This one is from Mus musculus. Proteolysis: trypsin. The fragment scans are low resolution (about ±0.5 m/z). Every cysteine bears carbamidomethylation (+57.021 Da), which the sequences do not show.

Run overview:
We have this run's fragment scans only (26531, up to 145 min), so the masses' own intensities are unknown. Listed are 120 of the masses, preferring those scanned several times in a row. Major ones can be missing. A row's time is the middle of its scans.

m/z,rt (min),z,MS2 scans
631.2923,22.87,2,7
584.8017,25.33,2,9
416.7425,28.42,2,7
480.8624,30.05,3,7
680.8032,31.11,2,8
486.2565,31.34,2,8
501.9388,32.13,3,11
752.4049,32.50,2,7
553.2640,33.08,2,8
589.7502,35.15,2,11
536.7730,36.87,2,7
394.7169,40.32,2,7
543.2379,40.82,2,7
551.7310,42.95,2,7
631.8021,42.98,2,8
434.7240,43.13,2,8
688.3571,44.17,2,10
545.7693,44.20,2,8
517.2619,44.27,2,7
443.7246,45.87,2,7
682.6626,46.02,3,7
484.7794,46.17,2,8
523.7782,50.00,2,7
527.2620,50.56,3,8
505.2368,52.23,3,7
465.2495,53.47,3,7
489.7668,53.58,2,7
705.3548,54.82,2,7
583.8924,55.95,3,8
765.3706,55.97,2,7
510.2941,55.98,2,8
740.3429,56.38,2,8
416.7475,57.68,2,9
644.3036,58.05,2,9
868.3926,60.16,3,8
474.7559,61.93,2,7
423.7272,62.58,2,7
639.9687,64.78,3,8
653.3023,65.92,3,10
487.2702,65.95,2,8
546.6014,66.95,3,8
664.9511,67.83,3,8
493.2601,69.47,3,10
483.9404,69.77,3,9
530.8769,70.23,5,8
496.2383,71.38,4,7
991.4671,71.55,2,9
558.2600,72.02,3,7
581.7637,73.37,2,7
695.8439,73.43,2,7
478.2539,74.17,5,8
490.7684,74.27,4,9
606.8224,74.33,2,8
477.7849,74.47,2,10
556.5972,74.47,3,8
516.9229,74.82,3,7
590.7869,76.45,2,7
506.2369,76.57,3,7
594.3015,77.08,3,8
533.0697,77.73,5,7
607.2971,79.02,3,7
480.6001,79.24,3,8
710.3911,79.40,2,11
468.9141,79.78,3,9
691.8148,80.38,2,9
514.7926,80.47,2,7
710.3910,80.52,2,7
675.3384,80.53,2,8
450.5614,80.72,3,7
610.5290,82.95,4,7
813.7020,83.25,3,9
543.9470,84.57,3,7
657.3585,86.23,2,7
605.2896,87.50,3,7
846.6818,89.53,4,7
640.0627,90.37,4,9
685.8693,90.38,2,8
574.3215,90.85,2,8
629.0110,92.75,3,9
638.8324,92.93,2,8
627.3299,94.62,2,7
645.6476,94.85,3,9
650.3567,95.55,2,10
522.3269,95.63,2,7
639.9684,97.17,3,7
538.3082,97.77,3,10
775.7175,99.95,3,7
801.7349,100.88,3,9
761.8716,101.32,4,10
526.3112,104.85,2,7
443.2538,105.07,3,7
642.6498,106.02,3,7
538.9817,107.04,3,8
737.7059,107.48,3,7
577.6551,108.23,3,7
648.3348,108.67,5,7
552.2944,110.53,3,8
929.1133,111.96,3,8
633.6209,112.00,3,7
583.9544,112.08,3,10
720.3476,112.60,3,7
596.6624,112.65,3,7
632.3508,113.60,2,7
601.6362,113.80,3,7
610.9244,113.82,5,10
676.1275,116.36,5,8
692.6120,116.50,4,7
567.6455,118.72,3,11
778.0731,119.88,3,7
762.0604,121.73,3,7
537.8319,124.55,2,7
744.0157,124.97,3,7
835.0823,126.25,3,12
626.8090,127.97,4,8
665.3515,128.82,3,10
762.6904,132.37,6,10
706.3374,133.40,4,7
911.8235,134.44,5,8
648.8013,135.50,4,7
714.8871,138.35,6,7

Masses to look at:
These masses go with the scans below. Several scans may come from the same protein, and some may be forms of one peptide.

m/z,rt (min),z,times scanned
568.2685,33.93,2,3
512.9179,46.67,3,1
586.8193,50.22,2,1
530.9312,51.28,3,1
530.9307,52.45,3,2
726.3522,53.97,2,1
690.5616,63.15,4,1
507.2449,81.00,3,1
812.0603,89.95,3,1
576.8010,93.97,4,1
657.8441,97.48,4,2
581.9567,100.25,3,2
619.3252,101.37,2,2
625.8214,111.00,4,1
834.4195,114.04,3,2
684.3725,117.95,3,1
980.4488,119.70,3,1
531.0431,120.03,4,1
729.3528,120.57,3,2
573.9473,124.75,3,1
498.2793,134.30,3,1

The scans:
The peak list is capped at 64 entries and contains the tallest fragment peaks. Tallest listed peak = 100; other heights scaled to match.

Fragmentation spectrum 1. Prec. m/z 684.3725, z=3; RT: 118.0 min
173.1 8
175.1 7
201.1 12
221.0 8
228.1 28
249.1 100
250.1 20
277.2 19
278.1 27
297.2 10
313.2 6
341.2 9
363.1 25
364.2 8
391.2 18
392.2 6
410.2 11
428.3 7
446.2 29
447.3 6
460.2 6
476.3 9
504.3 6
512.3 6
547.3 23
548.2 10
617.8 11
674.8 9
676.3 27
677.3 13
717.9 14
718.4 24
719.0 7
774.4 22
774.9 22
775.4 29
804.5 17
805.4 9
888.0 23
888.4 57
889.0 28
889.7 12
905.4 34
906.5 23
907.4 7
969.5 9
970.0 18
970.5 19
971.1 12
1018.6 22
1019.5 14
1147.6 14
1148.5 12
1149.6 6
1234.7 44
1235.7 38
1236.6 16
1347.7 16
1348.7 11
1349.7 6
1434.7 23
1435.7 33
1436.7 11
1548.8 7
Assigned peaks:
175.1 y1
446.2 y4
547.3 y5
676.3 y6
804.5 y7
905.4 y8
1018.6 y9
1147.6 y10
1234.7 y11
617.8 y11 2+
1347.7 y12
674.8 y12 2+
1434.7 y13
718.4 y13 2+
774.9 y14 2+
888.0 y17 2+
970.0 y18 2+
277.2 b2
391.2 b4
504.3 b5
428.3 y4-H2O
249.1 a2
476.3 a5
392.2 b4 isotope
447.3 y4 isotope
548.2 y5 isotope
677.3 y6 isotope
805.4 y7 isotope
906.5 y8 isotope
1019.5 y9 isotope
1148.5 y10 isotope
1235.7 y11 isotope
1348.7 y12 isotope
Top candidate: IYGGILSLSEITKETPSSR (very high)
Source protein: Plasma kallikrein (Klkb1, P26262)

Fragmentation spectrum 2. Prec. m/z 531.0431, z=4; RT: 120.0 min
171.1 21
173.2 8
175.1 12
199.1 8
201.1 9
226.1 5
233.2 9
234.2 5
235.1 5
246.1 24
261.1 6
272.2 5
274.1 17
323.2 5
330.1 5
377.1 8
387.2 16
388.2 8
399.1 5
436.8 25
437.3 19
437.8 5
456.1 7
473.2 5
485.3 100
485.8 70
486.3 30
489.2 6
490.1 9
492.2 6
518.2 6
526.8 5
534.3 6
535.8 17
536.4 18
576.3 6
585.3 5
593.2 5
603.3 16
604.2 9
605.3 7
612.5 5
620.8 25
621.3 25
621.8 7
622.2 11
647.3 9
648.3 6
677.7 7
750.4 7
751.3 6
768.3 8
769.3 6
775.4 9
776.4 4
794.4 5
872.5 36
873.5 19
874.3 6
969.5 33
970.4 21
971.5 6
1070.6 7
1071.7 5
Assigned peaks:
175.1 y1
518.2 y4
647.3 y5
775.4 y6
872.5 y7
436.8 y7 2+
969.5 y8
485.3 y8 2+
1070.6 y9
535.8 y9 2+
585.3 y10 2+
620.8 y11 2+
794.4 y14 2+
274.1 b2
387.2 b3
534.3 b4
768.3 b6
603.3 b5-H2O
750.4 b6-H2O
246.1 a2
776.4 y6 isotope
873.5 y7 isotope
970.4 y8 isotope
1071.7 y9 isotope
Top candidate: CLLFSFLAVTPPKETNKR (very high)
Source protein: Plasma kallikrein (Klkb1, P26262)

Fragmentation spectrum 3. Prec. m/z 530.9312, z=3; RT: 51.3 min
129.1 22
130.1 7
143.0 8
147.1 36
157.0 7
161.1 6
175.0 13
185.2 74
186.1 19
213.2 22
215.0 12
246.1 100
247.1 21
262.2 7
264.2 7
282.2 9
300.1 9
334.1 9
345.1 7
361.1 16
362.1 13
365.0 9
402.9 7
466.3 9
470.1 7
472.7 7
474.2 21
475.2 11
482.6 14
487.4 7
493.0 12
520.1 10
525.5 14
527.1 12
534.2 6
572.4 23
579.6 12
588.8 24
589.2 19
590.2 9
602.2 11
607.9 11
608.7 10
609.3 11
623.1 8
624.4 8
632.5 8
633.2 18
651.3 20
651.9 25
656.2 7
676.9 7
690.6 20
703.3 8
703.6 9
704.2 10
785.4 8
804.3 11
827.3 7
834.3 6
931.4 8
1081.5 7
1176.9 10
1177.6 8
Assigned peaks:
175.0 y1
246.1 y2
361.1 y3
474.2 y4
602.2 y5
703.3 y6
804.3 y7
402.9 y7 2+
482.6 y8 2+
588.8 y10 2+
213.2 b2
157.0 y1-H2O
185.2 a2
300.1 a3
Top candidate: LVDSPDCTTKIN(+0.98)AR (very high)
Source protein: Plasma kallikrein (Klkb1, P26262)

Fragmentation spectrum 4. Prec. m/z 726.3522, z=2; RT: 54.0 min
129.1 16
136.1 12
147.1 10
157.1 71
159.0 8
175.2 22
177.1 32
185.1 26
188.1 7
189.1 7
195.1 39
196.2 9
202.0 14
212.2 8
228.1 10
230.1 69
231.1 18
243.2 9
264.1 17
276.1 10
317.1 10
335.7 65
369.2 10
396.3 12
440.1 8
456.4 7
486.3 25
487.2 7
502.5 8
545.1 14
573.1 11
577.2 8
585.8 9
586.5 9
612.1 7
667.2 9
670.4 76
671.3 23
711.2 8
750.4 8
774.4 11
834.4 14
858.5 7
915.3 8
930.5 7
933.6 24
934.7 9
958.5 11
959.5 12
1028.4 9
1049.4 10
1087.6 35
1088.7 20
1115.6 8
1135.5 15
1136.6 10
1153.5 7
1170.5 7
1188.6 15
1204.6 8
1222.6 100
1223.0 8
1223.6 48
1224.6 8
Assigned peaks:
177.1 y2
264.1 y3
834.4 y8
933.6 y9
1135.5 y11
1222.6 y12
230.1 b2
317.1 b3
774.4 b7
958.5 b9
1087.6 b10
1188.6 b11
1204.6 y12-H2O
212.2 b2-H2O
1170.5 b11-H2O
202.0 a2
930.5 a9
934.7 y9 isotope
1088.7 b10 isotope
1136.6 y11 isotope
Top candidate: TQSSDVRALETSSA (very high)
Source protein: Plasma kallikrein (Klkb1, P26262)

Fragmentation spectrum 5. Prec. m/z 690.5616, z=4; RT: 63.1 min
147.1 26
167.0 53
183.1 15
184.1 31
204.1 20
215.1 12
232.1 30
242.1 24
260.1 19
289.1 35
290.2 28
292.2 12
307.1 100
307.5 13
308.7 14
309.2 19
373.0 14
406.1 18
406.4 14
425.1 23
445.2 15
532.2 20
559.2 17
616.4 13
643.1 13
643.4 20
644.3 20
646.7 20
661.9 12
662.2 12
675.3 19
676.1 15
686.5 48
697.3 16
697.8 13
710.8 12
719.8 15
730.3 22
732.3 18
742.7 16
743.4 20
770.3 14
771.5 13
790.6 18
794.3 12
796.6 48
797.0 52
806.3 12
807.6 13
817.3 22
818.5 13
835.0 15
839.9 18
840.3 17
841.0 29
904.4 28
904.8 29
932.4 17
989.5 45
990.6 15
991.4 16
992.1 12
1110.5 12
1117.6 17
Assigned peaks:
147.1 y1
307.1 y2
406.1 y3
616.4 y5
308.7 y5 2+
730.3 y7
817.3 y8
932.4 y9
989.5 y10
1117.6 y11
732.3 y14 2+
839.9 y17 2+
904.4 y18 2+
796.6 y23 3+
260.1 b2
289.1 y2-H2O
242.1 b2-H2O
806.3 b7-H2O
697.3 b13-H2O 2+
232.1 a2
1110.5 a10
818.5 y8 isotope
990.6 y10 isotope
Top candidate: QMICAGYKEGGTDACKGDSGGPLVCK (very high)
Source protein: Plasma kallikrein (Klkb1, P26262)

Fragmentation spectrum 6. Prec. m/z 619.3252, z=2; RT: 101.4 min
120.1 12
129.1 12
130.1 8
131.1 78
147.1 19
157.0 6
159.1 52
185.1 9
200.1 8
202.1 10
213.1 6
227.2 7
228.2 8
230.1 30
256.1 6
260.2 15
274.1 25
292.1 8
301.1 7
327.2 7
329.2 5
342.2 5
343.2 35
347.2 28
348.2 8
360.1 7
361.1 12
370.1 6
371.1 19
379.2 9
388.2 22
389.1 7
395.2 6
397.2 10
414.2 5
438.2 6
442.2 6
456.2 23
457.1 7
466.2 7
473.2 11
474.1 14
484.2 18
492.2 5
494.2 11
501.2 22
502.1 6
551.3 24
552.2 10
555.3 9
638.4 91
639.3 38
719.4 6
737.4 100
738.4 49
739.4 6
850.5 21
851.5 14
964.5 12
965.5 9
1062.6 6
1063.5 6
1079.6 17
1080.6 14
Assigned peaks:
147.1 y1
260.2 y2
347.2 y3
494.2 y4
551.3 y5
638.4 y6
737.4 y7
850.5 y8
964.5 y9
1079.6 y10
159.1 b2
274.1 b3
388.2 b4
501.2 b5
129.1 y1-H2O
329.2 y3-H2O
719.4 y7-H2O
1062.6 y10-NH3
256.1 b3-H2O
370.1 b4-H2O
371.1 b4-NH3
484.2 b5-NH3
131.1 a2
360.1 a4
473.2 a5
120.1 imm(F)
389.1 b4 isotope
502.1 b5 isotope
552.2 y5 isotope
639.3 y6 isotope
738.4 y7 isotope
851.5 y8 isotope
965.5 y9 isotope
1080.6 y10 isotope
Top candidate: SADNLVSGFSLK (very high)
Source protein: Plasma kallikrein (Klkb1, P26262)

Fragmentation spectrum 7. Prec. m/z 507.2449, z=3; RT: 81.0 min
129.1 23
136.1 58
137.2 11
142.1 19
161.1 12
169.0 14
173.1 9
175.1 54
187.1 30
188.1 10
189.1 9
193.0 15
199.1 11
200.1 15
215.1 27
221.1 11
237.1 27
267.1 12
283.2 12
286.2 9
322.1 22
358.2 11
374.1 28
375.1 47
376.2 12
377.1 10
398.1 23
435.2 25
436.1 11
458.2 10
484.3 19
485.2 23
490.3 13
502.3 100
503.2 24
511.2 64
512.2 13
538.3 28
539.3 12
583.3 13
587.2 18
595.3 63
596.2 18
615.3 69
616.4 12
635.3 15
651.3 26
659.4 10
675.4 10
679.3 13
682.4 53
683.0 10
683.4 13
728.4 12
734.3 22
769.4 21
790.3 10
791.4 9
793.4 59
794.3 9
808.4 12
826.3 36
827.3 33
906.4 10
Assigned peaks:
175.1 y1
375.1 y3
538.3 y4
595.3 y5
682.4 y6
769.4 y7
826.3 y8
215.1 b2
435.2 b4
358.2 y3-NH3
187.1 a2
136.1 imm(Y)
539.3 y4 isotope
596.2 y5 isotope
Top candidate: ITYGMQGSSGYSLR (very high)
Source protein: Plasma kallikrein (Klkb1, P26262)

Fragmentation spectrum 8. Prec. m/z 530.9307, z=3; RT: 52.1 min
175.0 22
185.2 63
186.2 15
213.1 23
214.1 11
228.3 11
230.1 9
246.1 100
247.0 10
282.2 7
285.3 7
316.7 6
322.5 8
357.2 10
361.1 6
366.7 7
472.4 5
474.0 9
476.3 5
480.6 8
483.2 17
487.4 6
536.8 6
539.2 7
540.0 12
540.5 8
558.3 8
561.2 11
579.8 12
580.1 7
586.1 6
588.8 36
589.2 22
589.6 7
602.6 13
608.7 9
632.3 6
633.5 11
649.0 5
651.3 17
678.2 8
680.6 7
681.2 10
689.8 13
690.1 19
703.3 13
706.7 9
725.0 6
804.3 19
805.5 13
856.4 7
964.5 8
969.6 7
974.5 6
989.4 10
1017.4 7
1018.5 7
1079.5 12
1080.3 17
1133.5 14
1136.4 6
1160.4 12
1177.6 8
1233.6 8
The same precursor as scan 3. The peaks in common include scan 3's b2, y1, y2, y3, y6, y7 and y10 2+.
Assigned peaks:
175.0 y1
246.1 y2
361.1 y3
703.3 y6
804.3 y7
964.5 y8
483.2 y8 2+
322.5 y8 3+
1079.5 y9
540.5 y9 2+
588.8 y10 2+
632.3 y11 2+
690.1 y12 2+
213.1 b2
989.4 b9
579.8 y10-H2O 2+
185.2 a2
805.5 y7 isotope
Top candidate: LVDSPDCTTKIN(+0.98)AR (very high)
Source protein: Plasma kallikrein (Klkb1, P26262)

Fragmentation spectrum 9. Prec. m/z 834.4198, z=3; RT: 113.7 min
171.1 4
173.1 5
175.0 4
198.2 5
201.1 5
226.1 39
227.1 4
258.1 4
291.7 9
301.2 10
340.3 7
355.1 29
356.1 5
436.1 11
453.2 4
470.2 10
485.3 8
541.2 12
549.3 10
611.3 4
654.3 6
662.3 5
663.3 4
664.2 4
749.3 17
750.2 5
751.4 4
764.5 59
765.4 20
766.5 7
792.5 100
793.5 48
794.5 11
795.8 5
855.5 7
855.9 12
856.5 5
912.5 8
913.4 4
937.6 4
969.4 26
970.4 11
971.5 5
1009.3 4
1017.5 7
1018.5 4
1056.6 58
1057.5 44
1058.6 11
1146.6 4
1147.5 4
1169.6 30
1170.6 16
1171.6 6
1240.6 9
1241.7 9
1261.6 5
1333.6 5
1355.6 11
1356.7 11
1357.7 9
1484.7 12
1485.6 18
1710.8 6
Assigned peaks:
175.0 y1
436.1 y3
549.3 y4
749.3 y6
912.5 y7
969.4 y8
1056.6 y9
1169.6 y10
1240.6 y11
1355.6 y12
1484.7 y13
855.9 y15 2+
301.2 b3
291.7 b6 2+
340.3 b7 2+
792.5 b8
1017.5 b10
1146.6 b11
1261.6 b12
764.5 a8
750.2 y6 isotope
793.5 b8 isotope
913.4 y7 isotope
970.4 y8 isotope
1018.5 b10 isotope
1057.5 y9 isotope
1170.6 y10 isotope
1241.7 y11 isotope
1356.7 y12 isotope
Top candidate: SGRPSPPIPQEN(+0.98)AISGYSLLTCR (high)
Source protein: Plasma kallikrein (Klkb1, P26262)

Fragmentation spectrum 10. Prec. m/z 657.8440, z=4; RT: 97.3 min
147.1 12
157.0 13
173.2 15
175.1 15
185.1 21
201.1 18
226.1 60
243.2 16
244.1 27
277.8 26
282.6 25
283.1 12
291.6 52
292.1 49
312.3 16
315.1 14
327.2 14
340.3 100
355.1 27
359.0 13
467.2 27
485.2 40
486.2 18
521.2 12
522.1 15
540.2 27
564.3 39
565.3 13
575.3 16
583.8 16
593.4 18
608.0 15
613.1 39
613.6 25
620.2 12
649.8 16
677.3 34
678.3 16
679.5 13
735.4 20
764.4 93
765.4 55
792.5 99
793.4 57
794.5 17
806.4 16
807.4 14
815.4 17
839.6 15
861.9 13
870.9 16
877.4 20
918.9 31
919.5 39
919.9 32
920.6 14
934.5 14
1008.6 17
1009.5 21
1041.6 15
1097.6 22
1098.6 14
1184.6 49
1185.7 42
Compared with scan 9, the neutral mass is about 127.11 Da heavier. The peaks in common include that scan's b6 2+, b7 2+ and b8.
Assigned peaks:
147.1 y1
564.3 y4
677.3 y5
877.4 y7
1097.6 y9
1184.6 y10
806.4 y14 2+
918.9 y16 2+
613.1 y16 3+
485.2 b5
243.2 b5 2+
291.6 b6 2+
340.3 b7 2+
792.5 b8
919.9 b18 2+
467.2 b5-H2O
764.4 a8
282.6 y4 2+ or b6-H2O 2+
486.2 b5 isotope
678.3 y5 isotope
793.4 b8 isotope
1098.6 y9 isotope
1185.7 y10 isotope
Top candidate: SGRPSPPIPQENAISGYSLLTCRK (very high)
Source protein: Plasma kallikrein (Klkb1, P26262)

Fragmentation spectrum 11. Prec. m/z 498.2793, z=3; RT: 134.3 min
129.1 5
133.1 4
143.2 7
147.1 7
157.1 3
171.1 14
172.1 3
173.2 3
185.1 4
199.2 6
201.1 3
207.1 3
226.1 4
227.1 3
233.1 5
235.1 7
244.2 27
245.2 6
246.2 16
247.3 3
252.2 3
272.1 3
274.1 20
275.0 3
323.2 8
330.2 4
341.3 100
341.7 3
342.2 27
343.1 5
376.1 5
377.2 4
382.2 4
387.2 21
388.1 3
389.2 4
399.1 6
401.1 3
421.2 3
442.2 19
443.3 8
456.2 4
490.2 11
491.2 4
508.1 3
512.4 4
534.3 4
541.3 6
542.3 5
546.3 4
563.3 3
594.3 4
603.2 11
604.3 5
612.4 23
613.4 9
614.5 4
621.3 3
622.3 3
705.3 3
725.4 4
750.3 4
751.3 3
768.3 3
Against scan 2, this peptide measures about 628.33 Da lighter. The peaks in common include that scan's b2, b3, b4 and b6. Shifted by that mass, divided by the ion's charge: that scan's y6 to 147.1 (y1 here), y7 to 244.2 (y2 here), y8 to 341.3 (y3 here), y8 2+ to 171.1 (y3 2+ here), y9 to 442.2 (y4 here).
Assigned peaks:
147.1 y1
244.2 y2
341.3 y3
171.1 y3 2+
442.2 y4
541.3 y5
612.4 y6
725.4 y7
274.1 b2
387.2 b3
534.3 b4
621.3 b5
768.3 b6
323.2 y3-H2O
603.2 b5-H2O
133.1 a1
246.2 a2
388.1 b3 isotope
604.3 b5-H2O isotope
613.4 y6 isotope
Top candidate: CLLFSFLAVTPPK (very high)
Source protein: Plasma kallikrein (Klkb1, P26262)

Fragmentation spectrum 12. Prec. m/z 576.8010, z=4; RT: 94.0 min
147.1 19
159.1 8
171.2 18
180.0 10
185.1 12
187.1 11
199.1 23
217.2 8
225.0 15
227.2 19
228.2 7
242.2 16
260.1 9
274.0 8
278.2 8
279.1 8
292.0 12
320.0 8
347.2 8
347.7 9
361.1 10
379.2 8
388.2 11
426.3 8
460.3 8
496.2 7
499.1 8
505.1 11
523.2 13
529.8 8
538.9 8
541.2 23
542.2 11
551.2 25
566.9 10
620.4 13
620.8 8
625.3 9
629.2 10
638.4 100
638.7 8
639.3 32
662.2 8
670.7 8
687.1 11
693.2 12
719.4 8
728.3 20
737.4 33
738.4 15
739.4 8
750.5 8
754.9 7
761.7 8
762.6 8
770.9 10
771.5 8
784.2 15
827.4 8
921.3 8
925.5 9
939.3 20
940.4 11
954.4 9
Compared with scan 6, the neutral mass is about 1066.54 Da heavier. The peaks in common include scan 6's y1, y2, y3, y5, y6 and y7.
Assigned peaks:
147.1 y1
260.1 y2
347.2 y3
551.2 y5
638.4 y6
737.4 y7
225.0 b2
541.2 b6
939.3 b10
784.2 b16 2+
242.2 y2-H2O
278.2 b3-H2O
921.3 b10-H2O
738.4 y7 isotope
940.4 b10 isotope
Top candidate: HSASGTPTSIKSADNLVSGFSLK (very high)
Source protein: Plasma kallikrein (Klkb1, P26262)

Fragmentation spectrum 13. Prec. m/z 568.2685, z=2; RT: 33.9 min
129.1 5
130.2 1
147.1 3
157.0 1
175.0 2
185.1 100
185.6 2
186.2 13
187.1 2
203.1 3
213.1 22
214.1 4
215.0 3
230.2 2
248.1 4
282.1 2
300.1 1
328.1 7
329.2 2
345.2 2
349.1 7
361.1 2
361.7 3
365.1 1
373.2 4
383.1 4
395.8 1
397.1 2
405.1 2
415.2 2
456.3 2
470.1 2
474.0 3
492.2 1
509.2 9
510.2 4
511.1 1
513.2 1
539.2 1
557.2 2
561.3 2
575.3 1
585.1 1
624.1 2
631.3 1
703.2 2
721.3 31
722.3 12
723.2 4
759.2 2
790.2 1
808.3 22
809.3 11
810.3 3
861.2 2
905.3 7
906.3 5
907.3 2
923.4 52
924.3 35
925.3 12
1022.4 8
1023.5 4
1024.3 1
Against scan 8, the neutral mass is about 455.25 Da lighter. Recurring here: scan 8's b2. Moved by the same mass: scan 8's y6 to 248.1 (y2 here), y7 to 349.1 (y3 here), y8 to 509.2 (y4 here).
Assigned peaks:
147.1 y1
248.1 y2
349.1 y3
509.2 y4
721.3 y6
808.3 y7
923.4 y8
1022.4 y9
213.1 b2
328.1 b3
415.2 b4
129.1 y1-H2O
230.2 y2-H2O
905.3 y8-H2O
185.1 a2
510.2 y4 isotope
722.3 y6 isotope
809.3 y7 isotope
924.3 y8 isotope
1023.5 y9 isotope
Top candidate: LVDSPDCTTK (very high)
Source protein: Plasma kallikrein (Klkb1, P26262)

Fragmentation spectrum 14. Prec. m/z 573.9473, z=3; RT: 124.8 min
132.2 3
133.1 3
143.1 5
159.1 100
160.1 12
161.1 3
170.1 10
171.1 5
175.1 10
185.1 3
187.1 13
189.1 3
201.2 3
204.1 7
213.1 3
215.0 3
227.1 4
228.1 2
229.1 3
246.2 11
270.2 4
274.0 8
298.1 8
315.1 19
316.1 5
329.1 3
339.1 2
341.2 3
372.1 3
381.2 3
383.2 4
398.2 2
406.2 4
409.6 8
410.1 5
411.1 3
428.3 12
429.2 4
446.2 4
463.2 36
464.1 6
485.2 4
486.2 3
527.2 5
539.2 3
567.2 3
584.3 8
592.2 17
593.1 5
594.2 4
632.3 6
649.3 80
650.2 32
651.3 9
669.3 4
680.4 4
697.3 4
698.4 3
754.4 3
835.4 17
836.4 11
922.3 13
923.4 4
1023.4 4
Assigned peaks:
175.1 y1
246.2 y2
406.2 y3
463.2 y4
592.2 y5
649.3 y6
835.4 y7
922.3 y8
1023.4 y9
315.1 b2
428.3 b3
584.3 b5
697.3 b6
446.2 y4-NH3
632.3 y6-NH3
298.1 b2-NH3
680.4 b6-NH3
159.1 imm(W)
429.2 b3 isotope
464.1 y4 isotope
593.1 y5 isotope
650.2 y6 isotope
836.4 y7 isotope
923.4 y8 isotope
Top candidate: WQLVGITSWGEGCAR (very high)
Source protein: Plasma kallikrein (Klkb1, P26262)

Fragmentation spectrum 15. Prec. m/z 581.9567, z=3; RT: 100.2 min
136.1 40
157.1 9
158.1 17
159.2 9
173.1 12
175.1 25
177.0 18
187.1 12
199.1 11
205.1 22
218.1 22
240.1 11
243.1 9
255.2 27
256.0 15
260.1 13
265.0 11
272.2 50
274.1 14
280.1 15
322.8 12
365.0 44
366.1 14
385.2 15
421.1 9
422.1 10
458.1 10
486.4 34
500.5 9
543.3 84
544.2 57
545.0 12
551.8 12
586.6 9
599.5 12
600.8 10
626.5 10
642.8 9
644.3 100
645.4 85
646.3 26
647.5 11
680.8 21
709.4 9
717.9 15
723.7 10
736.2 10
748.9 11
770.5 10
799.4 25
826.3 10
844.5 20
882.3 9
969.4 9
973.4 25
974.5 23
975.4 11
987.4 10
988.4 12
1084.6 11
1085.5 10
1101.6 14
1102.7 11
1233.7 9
Assigned peaks:
175.1 y1
272.2 y2
385.2 y3
486.4 y4
543.3 y5
644.3 y6
322.8 y6 2+
844.5 y8
973.4 y9
1101.6 y10
770.5 y13 2+
205.1 b2
365.0 b3
987.4 b8
680.8 b12 2+
157.1 y1-H2O
158.1 y1-NH3
1084.6 y10-NH3
187.1 b2-H2O
882.3 b7-H2O
177.0 a2
366.1 b3 isotope
1102.7 y10 isotope
Top candidate: FGCFMKESITGTLPR (very high)
Source protein: Plasma kallikrein (Klkb1, P26262)

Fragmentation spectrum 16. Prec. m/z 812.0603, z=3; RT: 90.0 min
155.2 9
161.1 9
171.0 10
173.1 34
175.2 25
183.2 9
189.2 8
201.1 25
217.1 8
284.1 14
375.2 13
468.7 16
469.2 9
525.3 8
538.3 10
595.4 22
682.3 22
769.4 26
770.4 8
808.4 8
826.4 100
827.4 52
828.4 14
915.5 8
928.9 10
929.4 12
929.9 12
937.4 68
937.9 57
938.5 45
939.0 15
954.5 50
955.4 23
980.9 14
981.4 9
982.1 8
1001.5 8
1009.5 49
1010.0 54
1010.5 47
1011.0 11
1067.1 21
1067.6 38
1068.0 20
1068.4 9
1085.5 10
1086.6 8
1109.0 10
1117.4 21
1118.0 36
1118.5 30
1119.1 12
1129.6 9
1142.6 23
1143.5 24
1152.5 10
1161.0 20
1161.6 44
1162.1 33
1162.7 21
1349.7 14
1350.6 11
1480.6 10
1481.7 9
Against scan 7, this peptide measures about 914.45 Da heavier. The peaks in common include that scan's y1, y3, y4, y5, y6, y7 and y8. Shifted by that mass: that scan's b2 to 1129.6 (b11 here), b4 to 1349.7 (b13 here).
Assigned peaks:
175.2 y1
375.2 y3
538.3 y4
595.4 y5
682.3 y6
769.4 y7
826.4 y8
954.5 y9
1085.5 y10
1142.6 y11
937.4 y17 2+
980.9 y18 2+
1010.0 y19 2+
1067.1 y20 2+
1118.0 y21 2+
1161.0 y22 2+
201.1 b2
915.5 b9
1129.6 b11
1349.7 b13
1480.6 b14
808.4 y8-H2O
183.2 b2-H2O
284.1 b3-H2O
173.1 a2
770.4 y7 isotope
827.4 y8 isotope
955.4 y9 isotope
1086.6 y10 isotope
1350.6 b13 isotope
1481.7 b14 isotope
Top candidate: LSTDGSPTRITYGMQGSSGYSLR (very high)
Source protein: Plasma kallikrein (Klkb1, P26262)

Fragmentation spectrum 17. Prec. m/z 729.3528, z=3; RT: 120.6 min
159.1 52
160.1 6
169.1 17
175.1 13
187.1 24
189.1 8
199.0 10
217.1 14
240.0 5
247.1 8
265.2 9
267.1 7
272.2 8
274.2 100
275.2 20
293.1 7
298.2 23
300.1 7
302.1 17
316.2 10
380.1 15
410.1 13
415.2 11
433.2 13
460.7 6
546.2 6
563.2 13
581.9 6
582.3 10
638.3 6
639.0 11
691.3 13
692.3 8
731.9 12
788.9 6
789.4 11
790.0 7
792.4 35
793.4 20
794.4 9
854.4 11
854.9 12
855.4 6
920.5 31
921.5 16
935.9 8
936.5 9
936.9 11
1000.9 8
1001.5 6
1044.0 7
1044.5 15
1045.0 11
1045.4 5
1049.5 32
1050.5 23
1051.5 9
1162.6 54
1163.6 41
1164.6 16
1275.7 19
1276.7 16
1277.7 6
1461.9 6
Assigned peaks:
175.1 y1
274.2 y2
563.2 y5
691.3 y6
792.4 y7
920.5 y8
460.7 y8 2+
1049.5 y9
1162.6 y10
581.9 y10 2+
1275.7 y11
638.3 y11 2+
1461.9 y12
789.4 y13 2+
854.9 y14 2+
936.5 y15 2+
1000.9 y16 2+
1044.5 y17 2+
187.1 b2
316.2 b3
546.2 y5-NH3
169.1 b2-H2O
298.2 b3-H2O
159.1 imm(W)
793.4 y7 isotope
921.5 y8 isotope
1050.5 y9 isotope
1163.6 y10 isotope
1276.7 y11 isotope
Top candidate: VSEYMDWILEKTQSSDVR (very high)
Source protein: Plasma kallikrein (Klkb1, P26262)

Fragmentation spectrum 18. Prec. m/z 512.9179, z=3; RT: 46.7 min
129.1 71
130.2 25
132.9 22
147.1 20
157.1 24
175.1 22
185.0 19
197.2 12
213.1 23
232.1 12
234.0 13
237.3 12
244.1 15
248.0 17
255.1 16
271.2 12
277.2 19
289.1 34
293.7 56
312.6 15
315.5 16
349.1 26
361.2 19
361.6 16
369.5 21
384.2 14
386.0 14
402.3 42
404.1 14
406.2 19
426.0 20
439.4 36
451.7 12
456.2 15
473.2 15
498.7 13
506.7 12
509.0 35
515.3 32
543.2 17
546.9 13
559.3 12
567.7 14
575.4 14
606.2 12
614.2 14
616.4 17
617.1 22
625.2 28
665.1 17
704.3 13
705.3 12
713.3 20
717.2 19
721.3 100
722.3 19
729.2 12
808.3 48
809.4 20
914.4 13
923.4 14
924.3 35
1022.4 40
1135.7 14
Compared with scan 13, the neutral mass is about 401.21 Da heavier. Shared peaks include that scan's y1, y2, y3, y4, y6, y7, y8 and y9. Shifted by that mass: that scan's b2 to 614.2 (b5 here), b3 to 729.2 (b6 here).
Assigned peaks:
147.1 y1
248.0 y2
349.1 y3
175.1 y3 2+
509.0 y4
255.1 y4 2+
312.6 y5 2+
721.3 y6
361.2 y6 2+
808.3 y7
923.4 y8
1022.4 y9
1135.7 y10
402.3 b3
515.3 b4
614.2 b5
729.2 b6
129.1 y1-H2O
606.2 y5-H2O
384.2 b3-H2O
722.3 y6 isotope
809.4 y7 isotope
Top candidate: LCKLVDSPDCTTK (very high)
Source protein: Plasma kallikrein (Klkb1, P26262)

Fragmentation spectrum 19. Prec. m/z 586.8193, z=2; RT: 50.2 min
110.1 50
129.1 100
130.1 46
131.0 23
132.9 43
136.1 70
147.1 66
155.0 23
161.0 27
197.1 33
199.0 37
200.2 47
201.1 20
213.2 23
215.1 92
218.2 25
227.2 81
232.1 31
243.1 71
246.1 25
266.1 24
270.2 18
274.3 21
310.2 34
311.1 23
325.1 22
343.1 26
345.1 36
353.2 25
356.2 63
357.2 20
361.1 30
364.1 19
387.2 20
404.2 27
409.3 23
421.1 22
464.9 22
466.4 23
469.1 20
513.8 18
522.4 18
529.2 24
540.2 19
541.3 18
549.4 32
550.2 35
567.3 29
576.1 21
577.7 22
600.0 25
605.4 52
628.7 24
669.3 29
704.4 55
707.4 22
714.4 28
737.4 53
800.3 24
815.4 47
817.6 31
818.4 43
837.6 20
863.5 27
Assigned peaks:
147.1 y1
310.2 y2
567.3 y4
704.4 y5
817.6 y6
409.3 y6 2+
522.4 y8 2+
243.1 b2
356.2 b3
863.5 b7
129.1 y1-H2O
215.1 a2
577.7 parent-H2O 2+
110.1 imm(H)
136.1 imm(Y)
357.2 b3 isotope
Top candidate: ELIIHQEYK (very high)
Source protein: Plasma kallikrein (Klkb1, P26262)

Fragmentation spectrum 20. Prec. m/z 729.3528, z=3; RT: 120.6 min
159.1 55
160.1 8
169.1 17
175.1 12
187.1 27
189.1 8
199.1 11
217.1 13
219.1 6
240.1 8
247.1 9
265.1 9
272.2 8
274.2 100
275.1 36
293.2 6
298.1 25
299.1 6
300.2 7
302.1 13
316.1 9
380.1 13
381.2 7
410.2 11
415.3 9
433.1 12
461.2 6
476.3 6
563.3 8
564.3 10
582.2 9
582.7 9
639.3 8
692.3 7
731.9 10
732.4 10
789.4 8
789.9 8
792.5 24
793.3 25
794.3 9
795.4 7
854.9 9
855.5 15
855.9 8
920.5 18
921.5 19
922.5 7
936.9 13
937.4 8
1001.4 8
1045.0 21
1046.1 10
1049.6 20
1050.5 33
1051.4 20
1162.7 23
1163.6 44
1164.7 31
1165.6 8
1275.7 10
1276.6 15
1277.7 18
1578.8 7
The same precursor as scan 17 and at about the same time. Shared peaks include scan 17's y5, y7, y8, y9, y10, y11, y13 2+ and y14 2+.
Assigned peaks:
175.1 y1
274.2 y2
476.3 y4
563.3 y5
792.5 y7
920.5 y8
1049.6 y9
1162.7 y10
1275.7 y11
731.9 y12 2+
789.4 y13 2+
854.9 y14 2+
187.1 b2
316.1 b3
240.1 b4 2+
169.1 b2-H2O
298.1 b3-H2O
461.2 b4-H2O
582.2 a5 or y10 2+
159.1 imm(W)
Top candidate: VSEYMDWILEKTQSSDVR (very high)
Source protein: Plasma kallikrein (Klkb1, P26262)

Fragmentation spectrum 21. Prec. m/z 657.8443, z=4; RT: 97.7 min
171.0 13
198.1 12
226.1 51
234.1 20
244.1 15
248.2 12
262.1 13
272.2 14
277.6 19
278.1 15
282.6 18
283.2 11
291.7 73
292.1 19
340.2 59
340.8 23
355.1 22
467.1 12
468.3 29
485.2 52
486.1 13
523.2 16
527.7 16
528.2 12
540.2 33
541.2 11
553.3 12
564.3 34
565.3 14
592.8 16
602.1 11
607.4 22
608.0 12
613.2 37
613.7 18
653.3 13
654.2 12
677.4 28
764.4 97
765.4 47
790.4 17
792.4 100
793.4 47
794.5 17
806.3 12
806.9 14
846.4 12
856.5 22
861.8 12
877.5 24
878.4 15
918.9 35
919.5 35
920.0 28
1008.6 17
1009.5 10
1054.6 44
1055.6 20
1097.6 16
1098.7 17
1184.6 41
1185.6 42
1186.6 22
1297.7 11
The same precursor as scan 10 and at about the same time. Shared peaks include that scan's y4, y5, y7, y9, y10, y14 2+, y16 2+ and y16 3+.
Assigned peaks:
564.3 y4
677.4 y5
790.4 y6
877.5 y7
1097.6 y9
1184.6 y10
592.8 y10 2+
1297.7 y11
806.9 y14 2+
918.9 y16 2+
613.2 y16 3+
485.2 b5
291.7 b6 2+
340.2 b7 2+
792.4 b8
468.3 b5-NH3
764.4 a8
282.6 y4 2+ or b6-H2O 2+
653.3 parent-H2O 4+
486.1 b5 isotope
565.3 y4 isotope
793.4 b8 isotope
878.4 y7 isotope
Top candidate: SGRPSPPIPQENAISGYSLLTCRK (very high)
Source protein: Plasma kallikrein (Klkb1, P26262)

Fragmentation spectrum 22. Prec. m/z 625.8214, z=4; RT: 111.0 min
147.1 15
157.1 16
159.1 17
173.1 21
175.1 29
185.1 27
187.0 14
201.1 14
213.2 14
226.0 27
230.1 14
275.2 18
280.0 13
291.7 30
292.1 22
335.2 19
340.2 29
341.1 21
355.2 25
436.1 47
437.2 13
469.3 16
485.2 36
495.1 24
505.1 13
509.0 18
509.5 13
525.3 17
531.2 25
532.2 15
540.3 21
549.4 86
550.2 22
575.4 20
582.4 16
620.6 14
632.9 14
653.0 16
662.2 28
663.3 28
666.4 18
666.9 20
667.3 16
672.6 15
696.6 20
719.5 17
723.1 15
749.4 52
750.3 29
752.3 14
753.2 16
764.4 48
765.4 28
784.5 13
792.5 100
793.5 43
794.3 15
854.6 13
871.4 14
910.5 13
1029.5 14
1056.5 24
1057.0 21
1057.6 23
Compared with scan 9, the neutral mass is about 0.98 Da lighter. Recurring here: scan 9's b6 2+, b7 2+, b8, y1, y3, y4, y6 and y9.
Assigned peaks:
175.1 y1
335.2 y2
436.1 y3
549.4 y4
275.2 y4 2+
749.4 y6
1056.5 y9
485.2 b5
582.4 b6
291.7 b6 2+
340.2 b7 2+
792.5 b8
509.5 b10 2+
666.4 b13 2+
723.1 b14 2+
157.1 y1-H2O
531.2 y4-H2O
871.4 b9-H2O
764.4 a8
662.2 y5 or b7-NH3
437.2 y3 isotope
550.2 y4 isotope
750.3 y6 isotope
793.5 b8 isotope
Top candidate: SGRPSPPIPQENAISGYSLLTCR (very high)
Source protein: Plasma kallikrein (Klkb1, P26262)

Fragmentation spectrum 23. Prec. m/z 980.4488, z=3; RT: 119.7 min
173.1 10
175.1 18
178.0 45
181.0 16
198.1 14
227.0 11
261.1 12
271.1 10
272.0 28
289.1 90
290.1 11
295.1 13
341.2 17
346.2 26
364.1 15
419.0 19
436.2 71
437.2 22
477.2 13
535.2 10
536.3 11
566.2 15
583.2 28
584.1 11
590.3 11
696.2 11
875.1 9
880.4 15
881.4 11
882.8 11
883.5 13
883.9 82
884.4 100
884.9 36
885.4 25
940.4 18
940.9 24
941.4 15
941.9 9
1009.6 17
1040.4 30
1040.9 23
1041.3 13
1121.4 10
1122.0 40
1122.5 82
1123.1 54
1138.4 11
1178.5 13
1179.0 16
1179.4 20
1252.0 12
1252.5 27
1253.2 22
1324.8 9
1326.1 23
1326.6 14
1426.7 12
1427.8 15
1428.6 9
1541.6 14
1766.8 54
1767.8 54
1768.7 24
Assigned peaks:
175.1 y1
535.2 y4
880.4 y7
1009.6 y8
1138.4 y9
1426.7 y11
1541.6 y12
1766.8 y14
883.9 y14 2+
940.9 y15 2+
1040.4 y17 2+
1122.5 y18 2+
1179.0 y19 2+
1252.0 y20 2+
289.1 b2
436.2 b3
583.2 b4
696.2 b5
875.1 y14-H2O 2+
272.0 b2-NH3
566.2 b4-NH3
261.1 a2
271.1 b2-H2O or y2-NH3
1326.1 b21 2+ or y21 2+
437.2 b3 isotope
584.1 b4 isotope
1767.8 y14 isotope
Top candidate: CQFFIYSLLPQDCKEEGCKCSLR as its M+1 isotope (high)
Source protein: Plasma kallikrein (Klkb1, P26262)

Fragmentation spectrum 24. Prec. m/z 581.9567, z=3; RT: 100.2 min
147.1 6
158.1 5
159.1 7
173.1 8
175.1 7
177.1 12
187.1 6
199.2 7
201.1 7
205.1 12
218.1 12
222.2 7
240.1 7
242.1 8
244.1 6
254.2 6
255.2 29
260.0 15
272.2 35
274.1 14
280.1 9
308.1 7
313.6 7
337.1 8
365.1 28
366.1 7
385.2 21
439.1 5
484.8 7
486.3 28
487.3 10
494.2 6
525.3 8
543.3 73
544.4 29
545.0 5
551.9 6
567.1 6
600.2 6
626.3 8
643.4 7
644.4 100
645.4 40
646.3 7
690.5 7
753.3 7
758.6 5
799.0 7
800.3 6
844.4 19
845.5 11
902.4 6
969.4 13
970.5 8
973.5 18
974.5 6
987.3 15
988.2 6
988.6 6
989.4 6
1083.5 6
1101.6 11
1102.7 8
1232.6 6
Same precursor as scan 15 and at about the same time. Shared peaks include scan 15's y2, y3, y4, y5, y6, y8, y9 and y10.
Assigned peaks:
175.1 y1
272.2 y2
385.2 y3
486.3 y4
543.3 y5
644.4 y6
844.4 y8
973.5 y9
1101.6 y10
1232.6 y11
690.5 y12 2+
799.0 y14 2+
205.1 b2
365.1 b3
987.3 b8
158.1 y1-NH3
254.2 y2-H2O
255.2 y2-NH3
525.3 y5-H2O
187.1 b2-H2O
753.3 b6-H2O
969.4 b8-H2O
177.1 a2
337.1 a3
626.3 y6-H2O or b5-NH3
366.1 b3 isotope
544.4 y5 isotope
645.4 y6 isotope
845.5 y8 isotope
970.5 b8-H2O isotope
974.5 y9 isotope
988.2 b8 isotope
1102.7 y10 isotope
Top candidate: FGCFMKESITGTLPR (very high)
Source protein: Plasma kallikrein (Klkb1, P26262)

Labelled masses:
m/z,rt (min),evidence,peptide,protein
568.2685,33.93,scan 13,LVDSPDCTTK,Klkb1
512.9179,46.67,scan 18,LCKLVDSPDCTTK,Klkb1
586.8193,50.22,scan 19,ELIIHQEYK,Klkb1
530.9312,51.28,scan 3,LVDSPDCTTKIN(+0.98)AR,Klkb1
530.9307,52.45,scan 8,LVDSPDCTTKIN(+0.98)AR,Klkb1
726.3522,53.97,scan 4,TQSSDVRALETSSA,Klkb1
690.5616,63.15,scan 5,QMICAGYKEGGTDACKGDSGGPLVCK,Klkb1
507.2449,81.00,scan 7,ITYGMQGSSGYSLR,Klkb1
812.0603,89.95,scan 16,LSTDGSPTRITYGMQGSSGYSLR,Klkb1
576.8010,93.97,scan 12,HSASGTPTSIKSADNLVSGFSLK,Klkb1
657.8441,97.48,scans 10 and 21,SGRPSPPIPQENAISGYSLLTCRK,Klkb1
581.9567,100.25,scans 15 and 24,FGCFMKESITGTLPR,Klkb1
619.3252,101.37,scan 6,SADNLVSGFSLK,Klkb1
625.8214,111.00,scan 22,SGRPSPPIPQENAISGYSLLTCR,Klkb1
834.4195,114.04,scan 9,SGRPSPPIPQEN(+0.98)AISGYSLLTCR,Klkb1
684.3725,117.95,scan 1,IYGGILSLSEITKETPSSR,Klkb1
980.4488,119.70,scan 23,CQFFIYSLLPQDCKEEGCKCSLR as its M+1 isotope,Klkb1
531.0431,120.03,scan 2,CLLFSFLAVTPPKETNKR,Klkb1
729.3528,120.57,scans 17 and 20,VSEYMDWILEKTQSSDVR,Klkb1
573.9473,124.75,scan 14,WQLVGITSWGEGCAR,Klkb1
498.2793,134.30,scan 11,CLLFSFLAVTPPK,Klkb1

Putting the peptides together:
- Scans 1, 2, 3, 4, 5, 6, 7, 8, 9, 10, 11, 12, 13, 14, 15, 16, 17, 18, 19, 20, 21, 22, 23 and 24: 19 peptides of Plasma kallikrein (Klkb1, P26262). These scans cover residues 57-89, 170-192, 263-286, 328-390, 447-465, 468-476, 560-585, 590-604 and 614-638 of its 638 residues.